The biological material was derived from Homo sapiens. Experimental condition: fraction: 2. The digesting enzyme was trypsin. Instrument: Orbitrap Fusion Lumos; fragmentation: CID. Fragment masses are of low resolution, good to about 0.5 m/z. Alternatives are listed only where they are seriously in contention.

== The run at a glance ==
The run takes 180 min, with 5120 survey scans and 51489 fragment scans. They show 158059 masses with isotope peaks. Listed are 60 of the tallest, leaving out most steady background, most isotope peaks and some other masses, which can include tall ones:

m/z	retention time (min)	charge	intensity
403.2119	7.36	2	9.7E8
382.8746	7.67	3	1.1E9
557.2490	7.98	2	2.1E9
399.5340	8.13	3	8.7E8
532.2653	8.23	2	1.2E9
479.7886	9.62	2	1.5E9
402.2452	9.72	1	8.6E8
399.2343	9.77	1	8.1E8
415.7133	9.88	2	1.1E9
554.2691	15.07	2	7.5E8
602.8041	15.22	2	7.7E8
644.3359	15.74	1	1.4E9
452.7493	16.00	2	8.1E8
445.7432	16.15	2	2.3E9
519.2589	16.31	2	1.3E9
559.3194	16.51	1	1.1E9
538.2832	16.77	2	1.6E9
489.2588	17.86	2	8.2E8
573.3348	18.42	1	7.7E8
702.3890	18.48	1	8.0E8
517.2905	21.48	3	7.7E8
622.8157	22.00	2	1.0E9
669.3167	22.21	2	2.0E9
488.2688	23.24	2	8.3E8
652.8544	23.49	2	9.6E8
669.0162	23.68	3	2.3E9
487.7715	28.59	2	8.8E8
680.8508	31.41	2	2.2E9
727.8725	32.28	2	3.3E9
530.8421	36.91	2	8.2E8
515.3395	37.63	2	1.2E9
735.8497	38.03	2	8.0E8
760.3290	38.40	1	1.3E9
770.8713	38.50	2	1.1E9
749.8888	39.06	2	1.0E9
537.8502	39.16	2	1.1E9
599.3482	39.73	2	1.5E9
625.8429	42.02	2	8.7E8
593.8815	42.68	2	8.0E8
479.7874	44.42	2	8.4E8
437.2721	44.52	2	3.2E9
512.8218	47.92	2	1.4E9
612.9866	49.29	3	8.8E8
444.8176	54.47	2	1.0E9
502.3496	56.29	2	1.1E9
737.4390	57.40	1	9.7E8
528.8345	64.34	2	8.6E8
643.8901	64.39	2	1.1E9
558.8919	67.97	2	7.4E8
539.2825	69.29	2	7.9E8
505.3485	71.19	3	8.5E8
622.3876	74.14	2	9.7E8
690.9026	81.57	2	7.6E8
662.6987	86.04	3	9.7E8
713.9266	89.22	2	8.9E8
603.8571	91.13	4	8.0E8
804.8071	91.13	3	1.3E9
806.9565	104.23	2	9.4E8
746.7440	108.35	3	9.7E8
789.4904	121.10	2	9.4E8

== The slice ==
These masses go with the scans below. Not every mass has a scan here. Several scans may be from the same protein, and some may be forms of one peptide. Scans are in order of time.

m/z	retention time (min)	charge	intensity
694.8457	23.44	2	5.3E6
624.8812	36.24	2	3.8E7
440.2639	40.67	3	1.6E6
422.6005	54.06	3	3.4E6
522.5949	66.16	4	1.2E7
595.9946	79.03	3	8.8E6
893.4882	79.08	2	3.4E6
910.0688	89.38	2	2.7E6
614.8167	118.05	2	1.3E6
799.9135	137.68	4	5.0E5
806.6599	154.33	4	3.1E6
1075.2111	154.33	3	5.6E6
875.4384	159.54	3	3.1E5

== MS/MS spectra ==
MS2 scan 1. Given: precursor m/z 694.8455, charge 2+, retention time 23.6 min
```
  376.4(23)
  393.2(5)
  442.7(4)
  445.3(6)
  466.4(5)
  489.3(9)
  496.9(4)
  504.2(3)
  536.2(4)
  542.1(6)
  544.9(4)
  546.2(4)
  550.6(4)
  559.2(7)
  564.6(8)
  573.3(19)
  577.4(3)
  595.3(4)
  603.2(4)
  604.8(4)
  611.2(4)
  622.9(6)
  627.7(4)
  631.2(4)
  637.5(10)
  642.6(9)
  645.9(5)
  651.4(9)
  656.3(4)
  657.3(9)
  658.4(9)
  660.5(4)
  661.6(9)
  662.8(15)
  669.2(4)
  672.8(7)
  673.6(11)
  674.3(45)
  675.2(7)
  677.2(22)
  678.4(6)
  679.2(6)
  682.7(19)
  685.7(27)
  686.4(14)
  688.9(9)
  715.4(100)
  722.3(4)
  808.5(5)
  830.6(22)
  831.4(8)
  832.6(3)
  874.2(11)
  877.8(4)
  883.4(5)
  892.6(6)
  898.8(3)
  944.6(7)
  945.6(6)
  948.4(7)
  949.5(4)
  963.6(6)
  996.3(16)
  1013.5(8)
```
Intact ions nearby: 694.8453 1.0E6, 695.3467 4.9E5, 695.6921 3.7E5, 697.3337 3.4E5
What each peak is:
m/z 376.4: y1
m/z 489.3: y2
m/z 715.4: y4
m/z 830.6: y5
m/z 944.6: y6
m/z 573.3: y8^2
m/z 445.3: b4
m/z 559.2: b5
m/z 674.3: b6
m/z 542.1: b5-17
m/z 656.3: b6-18
m/z 657.3: b6-17
m/z 883.4: b8-17
m/z 996.3: b9-17
m/z 685.7: p-18^2
m/z 675.2: b6+i
m/z 831.4: y5+i
ID: NENSNDPELK(+229.16) - almost certain, 99%

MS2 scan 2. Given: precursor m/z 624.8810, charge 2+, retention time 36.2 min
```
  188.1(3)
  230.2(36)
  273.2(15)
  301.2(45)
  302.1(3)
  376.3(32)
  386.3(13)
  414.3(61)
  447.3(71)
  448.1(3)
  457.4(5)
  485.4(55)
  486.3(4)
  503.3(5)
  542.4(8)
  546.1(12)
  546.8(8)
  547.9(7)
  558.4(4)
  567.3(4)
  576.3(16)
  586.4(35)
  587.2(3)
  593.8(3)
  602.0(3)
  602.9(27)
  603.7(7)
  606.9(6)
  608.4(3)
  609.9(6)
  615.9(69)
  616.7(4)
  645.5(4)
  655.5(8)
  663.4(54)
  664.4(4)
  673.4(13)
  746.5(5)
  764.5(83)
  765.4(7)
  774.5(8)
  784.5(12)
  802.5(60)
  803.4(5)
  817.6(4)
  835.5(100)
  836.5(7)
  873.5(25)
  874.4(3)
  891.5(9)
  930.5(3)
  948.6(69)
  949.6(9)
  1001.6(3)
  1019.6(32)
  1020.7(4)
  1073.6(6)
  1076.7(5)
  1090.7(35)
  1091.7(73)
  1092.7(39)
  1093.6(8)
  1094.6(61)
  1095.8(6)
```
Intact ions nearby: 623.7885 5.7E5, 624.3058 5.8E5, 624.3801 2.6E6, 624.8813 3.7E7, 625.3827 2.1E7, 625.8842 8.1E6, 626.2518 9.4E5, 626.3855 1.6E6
What each peak is:
m/z 376.3: y1
m/z 447.3: y2
m/z 576.3: y3
m/z 663.4: y4
m/z 764.5: y5
m/z 835.5: y6
m/z 948.6: y7
m/z 301.2: b1
m/z 414.3: b2
m/z 485.4: b3
m/z 586.4: b4
m/z 673.4: b5
m/z 802.5: b6
m/z 873.5: b7
m/z 746.5: y5-18
m/z 817.6: y6-18
m/z 930.5: y7-18
m/z 655.5: b5-18
m/z 784.5: b6-18
m/z 273.2: a1
m/z 386.3: a2
m/z 457.4: a3
m/z 774.5: a6
m/z 615.9: p-18^2
m/z 448.1: y2+i
m/z 486.3: b3+i
m/z 587.2: b4+i
m/z 664.4: y4+i
m/z 765.4: y5+i
m/z 803.4: b6+i
m/z 836.5: y6+i
m/z 874.4: b7+i
m/z 949.6: y7+i
ID: (+229.16)-ALATSEAK(+229.16) - almost certain, 99%

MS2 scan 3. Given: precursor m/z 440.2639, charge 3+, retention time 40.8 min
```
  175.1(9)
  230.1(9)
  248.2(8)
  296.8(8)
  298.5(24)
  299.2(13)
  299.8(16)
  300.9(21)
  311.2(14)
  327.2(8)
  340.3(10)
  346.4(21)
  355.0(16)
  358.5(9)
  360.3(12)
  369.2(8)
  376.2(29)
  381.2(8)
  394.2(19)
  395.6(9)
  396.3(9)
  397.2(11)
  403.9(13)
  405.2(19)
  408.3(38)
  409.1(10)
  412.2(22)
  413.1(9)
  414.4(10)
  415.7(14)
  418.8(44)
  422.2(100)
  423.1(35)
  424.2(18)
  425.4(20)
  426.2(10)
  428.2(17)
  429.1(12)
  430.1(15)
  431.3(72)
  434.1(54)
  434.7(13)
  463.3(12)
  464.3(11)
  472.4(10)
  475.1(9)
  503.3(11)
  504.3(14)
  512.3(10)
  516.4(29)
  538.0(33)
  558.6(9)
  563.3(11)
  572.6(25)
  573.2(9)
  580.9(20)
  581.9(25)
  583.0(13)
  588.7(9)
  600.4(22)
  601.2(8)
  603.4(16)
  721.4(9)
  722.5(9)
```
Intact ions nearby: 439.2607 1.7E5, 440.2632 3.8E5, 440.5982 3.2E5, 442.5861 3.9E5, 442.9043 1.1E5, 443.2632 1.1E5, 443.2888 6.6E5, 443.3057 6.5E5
What each peak is:
m/z 175.1: y1
m/z 503.3: y5
m/z 600.4: y6
m/z 300.9: y6^2
m/z 516.4: b8^2
m/z 601.2: y6+i
ID: (+229.16)-RYAVPSAGLR - highly likely, 90%

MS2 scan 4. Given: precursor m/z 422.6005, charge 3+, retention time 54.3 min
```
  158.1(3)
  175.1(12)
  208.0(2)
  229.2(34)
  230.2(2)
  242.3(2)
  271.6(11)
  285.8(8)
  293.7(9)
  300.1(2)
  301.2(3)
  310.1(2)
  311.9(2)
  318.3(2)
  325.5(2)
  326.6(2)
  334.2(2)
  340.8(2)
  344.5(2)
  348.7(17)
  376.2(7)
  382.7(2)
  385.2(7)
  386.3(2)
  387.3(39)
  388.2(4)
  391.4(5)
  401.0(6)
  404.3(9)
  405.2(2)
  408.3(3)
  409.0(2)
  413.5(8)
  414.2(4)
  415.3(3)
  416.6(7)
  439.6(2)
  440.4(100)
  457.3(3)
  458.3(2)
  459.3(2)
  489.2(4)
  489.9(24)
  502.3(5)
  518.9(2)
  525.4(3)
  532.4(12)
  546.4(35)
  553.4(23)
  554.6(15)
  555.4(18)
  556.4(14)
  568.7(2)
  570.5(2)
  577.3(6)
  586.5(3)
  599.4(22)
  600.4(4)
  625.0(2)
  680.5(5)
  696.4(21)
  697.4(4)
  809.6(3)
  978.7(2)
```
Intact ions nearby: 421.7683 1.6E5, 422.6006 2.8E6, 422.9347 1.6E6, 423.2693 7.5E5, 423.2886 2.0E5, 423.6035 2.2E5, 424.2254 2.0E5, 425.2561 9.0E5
What each peak is:
m/z 175.1: y1
m/z 387.3: y3
m/z 502.3: y4
m/z 599.4: y5
m/z 696.4: y6
m/z 348.7: y6^2
m/z 809.6: y7
m/z 301.2: b1
m/z 457.3: b2
m/z 229.2: b2^2
m/z 570.5: b3
m/z 285.8: b3^2
m/z 334.2: b4^2
m/z 382.7: b5^2
m/z 440.4: b6^2
m/z 978.7: b7
m/z 489.9: b7^2
m/z 546.4: b8^2
m/z 158.1: y1-17
m/z 553.4: b3-17
m/z 388.2: y3+i
m/z 600.4: y5+i
m/z 697.4: y6+i
ID: (+229.16)-ARLPPDVLR - almost certain, 99%

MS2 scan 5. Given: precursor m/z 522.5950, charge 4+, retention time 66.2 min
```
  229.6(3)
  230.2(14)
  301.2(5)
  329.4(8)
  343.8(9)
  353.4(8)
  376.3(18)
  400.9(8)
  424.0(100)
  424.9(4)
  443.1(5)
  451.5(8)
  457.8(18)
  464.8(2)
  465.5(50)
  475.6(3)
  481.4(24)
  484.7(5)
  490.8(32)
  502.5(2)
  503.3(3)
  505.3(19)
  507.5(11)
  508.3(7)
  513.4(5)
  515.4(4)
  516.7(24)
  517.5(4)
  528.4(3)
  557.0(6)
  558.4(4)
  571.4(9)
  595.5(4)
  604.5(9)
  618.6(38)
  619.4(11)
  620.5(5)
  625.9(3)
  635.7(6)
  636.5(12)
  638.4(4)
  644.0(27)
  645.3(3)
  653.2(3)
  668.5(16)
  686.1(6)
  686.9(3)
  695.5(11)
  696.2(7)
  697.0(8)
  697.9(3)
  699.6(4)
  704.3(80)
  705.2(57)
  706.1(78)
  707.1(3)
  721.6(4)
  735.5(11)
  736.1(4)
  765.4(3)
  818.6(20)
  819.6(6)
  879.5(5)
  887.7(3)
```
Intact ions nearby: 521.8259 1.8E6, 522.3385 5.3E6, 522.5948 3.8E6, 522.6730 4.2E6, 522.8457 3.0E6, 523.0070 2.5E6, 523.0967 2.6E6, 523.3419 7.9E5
What each peak is:
m/z 376.3: y1
m/z 505.3: y2
m/z 618.6: y3
m/z 818.6: y5
m/z 424.0: b5^3
m/z 686.1: b6^2
m/z 457.8: b6^3
m/z 735.5: b7^2
m/z 490.8: b7^3
m/z 819.6: y5+i
ID: (+229.16)-K(+229.16)K(+229.16)IPDTVLEK(+229.16) - about even, 45%

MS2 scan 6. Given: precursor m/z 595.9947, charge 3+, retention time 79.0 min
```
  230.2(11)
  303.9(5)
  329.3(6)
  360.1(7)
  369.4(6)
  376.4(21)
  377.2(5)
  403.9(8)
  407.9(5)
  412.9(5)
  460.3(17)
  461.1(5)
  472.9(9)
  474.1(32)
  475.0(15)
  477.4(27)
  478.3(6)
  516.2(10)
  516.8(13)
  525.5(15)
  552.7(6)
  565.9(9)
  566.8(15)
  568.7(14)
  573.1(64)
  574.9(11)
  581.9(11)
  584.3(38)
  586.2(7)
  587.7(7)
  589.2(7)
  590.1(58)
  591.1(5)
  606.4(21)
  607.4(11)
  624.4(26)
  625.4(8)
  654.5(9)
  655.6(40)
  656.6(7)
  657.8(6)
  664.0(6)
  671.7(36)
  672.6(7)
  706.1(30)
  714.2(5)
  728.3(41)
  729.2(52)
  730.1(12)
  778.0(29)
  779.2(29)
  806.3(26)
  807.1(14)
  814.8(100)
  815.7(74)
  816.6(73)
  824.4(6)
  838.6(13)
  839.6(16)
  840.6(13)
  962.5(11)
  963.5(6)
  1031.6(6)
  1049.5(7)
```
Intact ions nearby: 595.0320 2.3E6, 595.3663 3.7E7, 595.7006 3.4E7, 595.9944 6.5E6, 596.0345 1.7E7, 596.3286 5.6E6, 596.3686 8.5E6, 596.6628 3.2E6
What each peak is:
m/z 376.4: y1
m/z 477.4: y2
m/z 624.4: y3
m/z 369.4: y4^2
m/z 824.4: y5
m/z 412.9: y5^2
m/z 584.3: y8^2
m/z 962.5: b6
m/z 1049.5: b7
m/z 525.5: b7^2
m/z 581.9: b8^2
m/z 655.6: b9^2
m/z 706.1: b10^2
m/z 606.4: y3-18
m/z 403.9: y5-18^2
m/z 472.9: b6-18^2
m/z 1031.6: b7-18
m/z 516.2: b7-18^2
m/z 573.1: b8-18^2
m/z 460.3: y2-17 or y6-18^2
m/z 590.1: p-18^3
m/z 377.2: y1+i
m/z 478.3: y2+i
m/z 625.4: y3+i
m/z 963.5: b6+i
ID: (+229.16)-YPEETLSLM(+15.99)TK(+229.16) - almost certain, 99%

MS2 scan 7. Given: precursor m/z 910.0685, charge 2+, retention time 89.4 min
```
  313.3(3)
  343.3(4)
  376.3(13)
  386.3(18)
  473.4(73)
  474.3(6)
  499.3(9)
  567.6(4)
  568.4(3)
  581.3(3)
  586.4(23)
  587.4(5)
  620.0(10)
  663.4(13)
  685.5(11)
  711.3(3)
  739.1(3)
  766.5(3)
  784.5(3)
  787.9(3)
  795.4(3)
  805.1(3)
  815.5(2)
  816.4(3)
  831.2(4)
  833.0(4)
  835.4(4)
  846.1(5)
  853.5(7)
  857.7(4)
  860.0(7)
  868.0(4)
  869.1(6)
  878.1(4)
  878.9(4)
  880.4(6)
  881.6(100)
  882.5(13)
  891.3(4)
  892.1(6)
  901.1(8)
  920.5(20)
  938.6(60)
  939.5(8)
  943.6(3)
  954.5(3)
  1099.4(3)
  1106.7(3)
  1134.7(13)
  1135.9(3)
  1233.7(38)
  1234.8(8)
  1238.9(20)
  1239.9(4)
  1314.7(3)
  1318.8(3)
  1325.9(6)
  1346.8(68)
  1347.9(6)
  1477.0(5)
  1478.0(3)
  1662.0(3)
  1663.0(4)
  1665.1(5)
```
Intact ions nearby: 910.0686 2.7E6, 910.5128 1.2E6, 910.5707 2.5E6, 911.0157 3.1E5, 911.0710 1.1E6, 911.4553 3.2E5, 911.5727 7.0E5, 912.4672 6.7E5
What each peak is:
m/z 376.3: y1
m/z 473.4: y2
m/z 586.4: y3
m/z 685.5: y4
m/z 784.5: y5
m/z 881.6: y6
m/z 1238.9: y7
m/z 620.0: y7^2
m/z 1325.9: y8
m/z 663.4: y8^2
m/z 1477.0: y9
m/z 739.1: y9^2
m/z 343.3: b1
m/z 581.3: b3
m/z 938.6: b4
m/z 1134.7: b6
m/z 1233.7: b7
m/z 1346.8: b8
m/z 766.5: y5-18
m/z 920.5: b4-18
m/z 1106.7: a6
m/z 901.1: p-18^2
m/z 474.3: y2+i
m/z 587.4: y3+i
m/z 882.5: y6+i
m/z 939.5: b4+i
m/z 1234.8: b7+i
m/z 1239.9: y7+i
m/z 1347.9: b8+i
m/z 1478.0: y9+i
ID: (+229.16)-IC(+47.98)SK(+229.16)PVVLPK(+229.16) - highly likely, 90%

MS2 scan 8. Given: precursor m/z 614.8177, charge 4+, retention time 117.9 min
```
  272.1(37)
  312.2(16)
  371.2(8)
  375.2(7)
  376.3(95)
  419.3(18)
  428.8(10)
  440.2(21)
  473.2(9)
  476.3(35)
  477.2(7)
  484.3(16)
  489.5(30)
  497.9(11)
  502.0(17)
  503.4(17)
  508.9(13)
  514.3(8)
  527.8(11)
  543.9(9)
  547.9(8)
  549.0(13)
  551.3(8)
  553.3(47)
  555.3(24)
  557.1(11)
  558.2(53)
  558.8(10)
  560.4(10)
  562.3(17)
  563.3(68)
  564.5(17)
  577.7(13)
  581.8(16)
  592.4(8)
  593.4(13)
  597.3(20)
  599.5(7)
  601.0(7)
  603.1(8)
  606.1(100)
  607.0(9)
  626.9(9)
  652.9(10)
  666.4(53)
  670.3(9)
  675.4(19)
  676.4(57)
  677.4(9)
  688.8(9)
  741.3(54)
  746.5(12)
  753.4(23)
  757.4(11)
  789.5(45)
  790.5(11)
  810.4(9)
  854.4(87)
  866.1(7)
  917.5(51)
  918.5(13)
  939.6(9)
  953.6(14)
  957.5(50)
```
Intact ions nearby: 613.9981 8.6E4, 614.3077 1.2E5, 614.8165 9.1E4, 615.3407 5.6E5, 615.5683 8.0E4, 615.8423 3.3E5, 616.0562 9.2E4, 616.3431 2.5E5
What each peak is: nothing assigned
ID: unidentified

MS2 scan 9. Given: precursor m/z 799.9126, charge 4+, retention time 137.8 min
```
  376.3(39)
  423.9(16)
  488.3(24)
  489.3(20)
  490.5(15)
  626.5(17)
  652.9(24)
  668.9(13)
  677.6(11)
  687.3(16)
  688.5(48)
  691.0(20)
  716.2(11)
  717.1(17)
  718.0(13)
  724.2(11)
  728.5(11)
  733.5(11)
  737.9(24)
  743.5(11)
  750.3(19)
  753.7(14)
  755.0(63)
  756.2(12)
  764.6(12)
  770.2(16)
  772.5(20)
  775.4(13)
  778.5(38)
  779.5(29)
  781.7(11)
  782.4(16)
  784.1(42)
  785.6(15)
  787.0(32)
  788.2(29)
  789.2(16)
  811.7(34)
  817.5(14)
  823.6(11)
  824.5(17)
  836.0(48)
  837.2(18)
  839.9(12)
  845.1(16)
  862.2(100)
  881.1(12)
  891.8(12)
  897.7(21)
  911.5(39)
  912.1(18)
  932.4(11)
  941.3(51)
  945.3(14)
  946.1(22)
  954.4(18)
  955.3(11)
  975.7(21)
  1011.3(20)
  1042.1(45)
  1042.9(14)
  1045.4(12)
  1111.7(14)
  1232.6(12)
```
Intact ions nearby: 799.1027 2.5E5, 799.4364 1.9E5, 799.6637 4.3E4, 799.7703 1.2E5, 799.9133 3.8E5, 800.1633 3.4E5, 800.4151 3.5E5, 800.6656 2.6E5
What each peak is:
m/z 376.3: y1
m/z 733.5: y2
m/z 423.9: y3^2
m/z 691.0: y7^2
m/z 755.0: y8^2
m/z 811.7: y9^2
m/z 862.2: y10^2
m/z 911.5: y11^2
m/z 932.4: b6
m/z 1045.4: b7
m/z 688.5: b11^2
m/z 737.9: b12^2
m/z 845.1: b14^2
m/z 1111.7: b18^2
m/z 1232.6: b20^2
m/z 836.0: b14-18^2
m/z 975.7: y4 or y13^2
ID: (+229.16)-SMDS(+79.97)SDLSDGAVTLQEYLELK(+229.16)K(+229.16) - about even, 45%; or (+229.16)-SMDSS(+79.97)DLSDGAVTLQEYLELK(+229.16)K(+229.16) - less likely, 30%; or (+229.16)-S(+79.97)MDSSDLSDGAVTLQEYLELK(+229.16)K(+229.16) - less likely, 20%
Same sequence; the site is what is uncertain.

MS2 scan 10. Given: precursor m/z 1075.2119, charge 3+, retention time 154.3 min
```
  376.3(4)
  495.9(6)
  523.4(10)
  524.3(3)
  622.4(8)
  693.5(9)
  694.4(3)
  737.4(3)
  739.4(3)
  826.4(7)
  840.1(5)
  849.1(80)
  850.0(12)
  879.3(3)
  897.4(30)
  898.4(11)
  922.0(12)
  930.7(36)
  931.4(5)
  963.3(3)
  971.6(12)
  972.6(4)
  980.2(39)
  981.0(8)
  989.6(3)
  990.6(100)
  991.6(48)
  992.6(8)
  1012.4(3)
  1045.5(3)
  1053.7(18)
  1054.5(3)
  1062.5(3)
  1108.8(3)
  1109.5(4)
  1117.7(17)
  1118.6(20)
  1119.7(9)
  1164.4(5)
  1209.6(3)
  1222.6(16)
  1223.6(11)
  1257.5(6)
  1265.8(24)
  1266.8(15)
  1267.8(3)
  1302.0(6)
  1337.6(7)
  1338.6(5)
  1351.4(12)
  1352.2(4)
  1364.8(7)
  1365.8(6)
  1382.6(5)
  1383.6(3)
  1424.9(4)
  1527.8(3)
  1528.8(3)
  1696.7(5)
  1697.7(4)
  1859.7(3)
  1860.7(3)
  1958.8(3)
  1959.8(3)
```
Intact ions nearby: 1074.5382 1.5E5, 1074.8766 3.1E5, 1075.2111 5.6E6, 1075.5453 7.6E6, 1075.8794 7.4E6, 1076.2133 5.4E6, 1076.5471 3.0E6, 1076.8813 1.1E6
What each peak is:
m/z 376.3: y1
m/z 523.4: y2
m/z 622.4: y3
m/z 693.5: y4
m/z 990.6: y7
m/z 495.9: y7^2
m/z 1118.6: y8
m/z 1265.8: y9
m/z 1364.8: y10
m/z 1527.8: y11
m/z 1164.4: y18^2
m/z 739.4: b4
m/z 826.4: b5
m/z 897.4: b6
m/z 1109.5: b8
m/z 1222.6: b9
m/z 1382.6: b10
m/z 1696.7: b13
m/z 849.1: b13^2
m/z 1859.7: b14
m/z 930.7: b14^2
m/z 980.2: b15^2
m/z 1053.7: b16^2
m/z 1117.7: b17^2
m/z 1209.6: b19^2
m/z 1351.4: b22^2
m/z 879.3: b6-18
m/z 524.3: y2+i
m/z 694.4: y4+i
m/z 898.4: b6+i
m/z 991.6: y7+i
m/z 1119.7: y8+i
m/z 1223.6: b9+i
m/z 1266.8: y9+i
m/z 1365.8: y10+i
m/z 1383.6: b10+i
m/z 1528.8: y11+i
m/z 1697.7: b13+i
m/z 1860.7: b14+i
ID: (+229.16)-FDC(+57.02)SSAPDIC(+57.02)SNLYVFQPSLAVFK(+229.16) - almost certain, 99%

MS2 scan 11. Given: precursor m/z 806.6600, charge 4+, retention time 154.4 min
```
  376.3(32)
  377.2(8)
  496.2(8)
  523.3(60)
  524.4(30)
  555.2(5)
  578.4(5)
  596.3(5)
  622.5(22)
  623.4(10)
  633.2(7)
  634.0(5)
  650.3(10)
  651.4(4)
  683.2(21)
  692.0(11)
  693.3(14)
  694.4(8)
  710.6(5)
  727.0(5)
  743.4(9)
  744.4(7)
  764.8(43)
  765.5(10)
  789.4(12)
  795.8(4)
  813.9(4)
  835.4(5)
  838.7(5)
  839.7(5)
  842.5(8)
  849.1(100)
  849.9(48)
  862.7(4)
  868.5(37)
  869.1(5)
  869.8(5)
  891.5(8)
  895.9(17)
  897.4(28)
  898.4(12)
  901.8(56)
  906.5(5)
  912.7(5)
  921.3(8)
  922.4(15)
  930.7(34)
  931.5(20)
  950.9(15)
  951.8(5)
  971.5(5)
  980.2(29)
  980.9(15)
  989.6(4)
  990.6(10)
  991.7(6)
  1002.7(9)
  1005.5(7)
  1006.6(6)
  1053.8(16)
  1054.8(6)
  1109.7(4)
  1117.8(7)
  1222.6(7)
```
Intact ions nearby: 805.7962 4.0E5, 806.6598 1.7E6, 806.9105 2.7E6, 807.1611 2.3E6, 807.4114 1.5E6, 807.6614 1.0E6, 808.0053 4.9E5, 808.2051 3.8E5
The same neutral mass as scan 10, in a different charge state and at about the same time. Recurring here: that scan's b14^2, b15^2, b16^2, y1, y2, y3, y4 and y7.
What each peak is:
m/z 376.3: y1
m/z 523.3: y2
m/z 622.5: y3
m/z 693.3: y4
m/z 990.6: y7
m/z 683.2: y10^2
m/z 764.8: y11^2
m/z 897.4: b6
m/z 1222.6: b9
m/z 692.0: b10^2
m/z 849.1: b13^2
m/z 930.7: b14^2
m/z 980.2: b15^2
m/z 1053.8: b16^2
m/z 789.4: y5-17
m/z 921.3: b14-18^2 or y14^2
m/z 623.4: y3+i
m/z 694.4: y4+i
m/z 898.4: b6+i
m/z 991.7: y7+i
ID: (+229.16)-FDC(+57.02)SSAPDIC(+57.02)SNLYVFQPSLAVFK(+229.16) - almost certain, 99%

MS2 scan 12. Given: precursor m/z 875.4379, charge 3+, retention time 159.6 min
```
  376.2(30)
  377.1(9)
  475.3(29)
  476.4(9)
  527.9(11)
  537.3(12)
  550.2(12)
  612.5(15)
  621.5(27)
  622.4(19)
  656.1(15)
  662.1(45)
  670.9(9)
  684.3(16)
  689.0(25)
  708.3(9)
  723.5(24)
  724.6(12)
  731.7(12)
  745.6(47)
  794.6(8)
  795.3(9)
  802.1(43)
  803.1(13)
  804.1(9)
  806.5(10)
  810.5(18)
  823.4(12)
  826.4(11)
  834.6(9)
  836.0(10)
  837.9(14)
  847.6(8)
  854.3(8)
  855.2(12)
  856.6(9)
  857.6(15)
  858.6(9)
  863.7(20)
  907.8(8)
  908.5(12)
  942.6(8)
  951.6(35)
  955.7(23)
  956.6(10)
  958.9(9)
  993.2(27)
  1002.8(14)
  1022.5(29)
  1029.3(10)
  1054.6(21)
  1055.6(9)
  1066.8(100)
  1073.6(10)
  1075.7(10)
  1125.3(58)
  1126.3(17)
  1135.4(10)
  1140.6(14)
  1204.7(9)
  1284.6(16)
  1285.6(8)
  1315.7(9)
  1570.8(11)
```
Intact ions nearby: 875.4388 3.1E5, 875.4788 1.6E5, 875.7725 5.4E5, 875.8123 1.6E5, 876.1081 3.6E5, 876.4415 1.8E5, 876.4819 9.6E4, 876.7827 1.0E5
What each peak is:
m/z 550.2: y4
m/z 621.5: y5
m/z 708.3: y6
m/z 823.4: y7
m/z 951.6: y8
m/z 1022.5: y9
m/z 1073.6: b7
m/z 1204.7: b8
m/z 689.0: b10^2
m/z 745.6: b11^2
m/z 802.1: b12^2
m/z 837.9: b13^2
m/z 1002.8: b16^2
m/z 806.5: y7-17
m/z 1029.3: b17-18^2
ID: (+229.16)-VEQLFQVMN(+0.98)GILAQDSAC(+57.02)SQR - highly likely, 85%

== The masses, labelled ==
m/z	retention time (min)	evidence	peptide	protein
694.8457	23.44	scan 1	NENSNDPELK(+229.16)	DNAJC10
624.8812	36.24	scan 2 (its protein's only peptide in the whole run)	(+229.16)-ALATSEAK(+229.16)	GIT1 (rests on one peptide)
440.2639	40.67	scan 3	(+229.16)-RYAVPSAGLR	PRKDC
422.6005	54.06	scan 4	(+229.16)-ARLPPDVLR	PRKDC
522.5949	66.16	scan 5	(+229.16)-K(+229.16)K(+229.16)IPDTVLEK(+229.16) (only a guess)	PRKDC, if the peptide is right
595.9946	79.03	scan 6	(+229.16)-YPEETLSLM(+15.99)TK(+229.16)	PRKDC
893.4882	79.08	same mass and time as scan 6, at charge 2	(+229.16)-YPEETLSLM(+15.99)TK(+229.16)	PRKDC
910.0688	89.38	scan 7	(+229.16)-IC(+47.98)SK(+229.16)PVVLPK(+229.16)	PRKDC
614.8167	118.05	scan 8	unassigned	-
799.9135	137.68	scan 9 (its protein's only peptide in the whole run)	(+229.16)-SMDS(+79.97)SDLSDGAVTLQEYLELK(+229.16)K(+229.16) (site uncertain)	GIT1 (rests on one peptide)
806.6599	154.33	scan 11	(+229.16)-FDC(+57.02)SSAPDIC(+57.02)SNLYVFQPSLAVFK(+229.16)	DNAJC10
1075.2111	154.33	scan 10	(+229.16)-FDC(+57.02)SSAPDIC(+57.02)SNLYVFQPSLAVFK(+229.16)	DNAJC10
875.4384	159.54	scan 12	(+229.16)-VEQLFQVMN(+0.98)GILAQDSAC(+57.02)SQR	PRKDC

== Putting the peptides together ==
- Scans 1, 10 and 11: 2 peptides of DnaJ homolog subfamily C member 10 (DNAJC10, Q8IXB1). These scans cover residues 376-385 and 401-424 of its 793 residues.
- Scans 2 and 9: 2 peptides of ARF GTPase-activating protein GIT1 (GIT1, Q9Y2X7). These scans cover residues 410-439 of its 761 residues.
- Scans 3, 4, 6, 7 and 12: 5 peptides of DNA-dependent protein kinase catalytic subunit (PRKDC, P78527). These scans cover residues 264-273, 490-499, 2914-2922, 3475-3485 and 3764-3784 of its 4128 residues. Scan 5 may belong here too.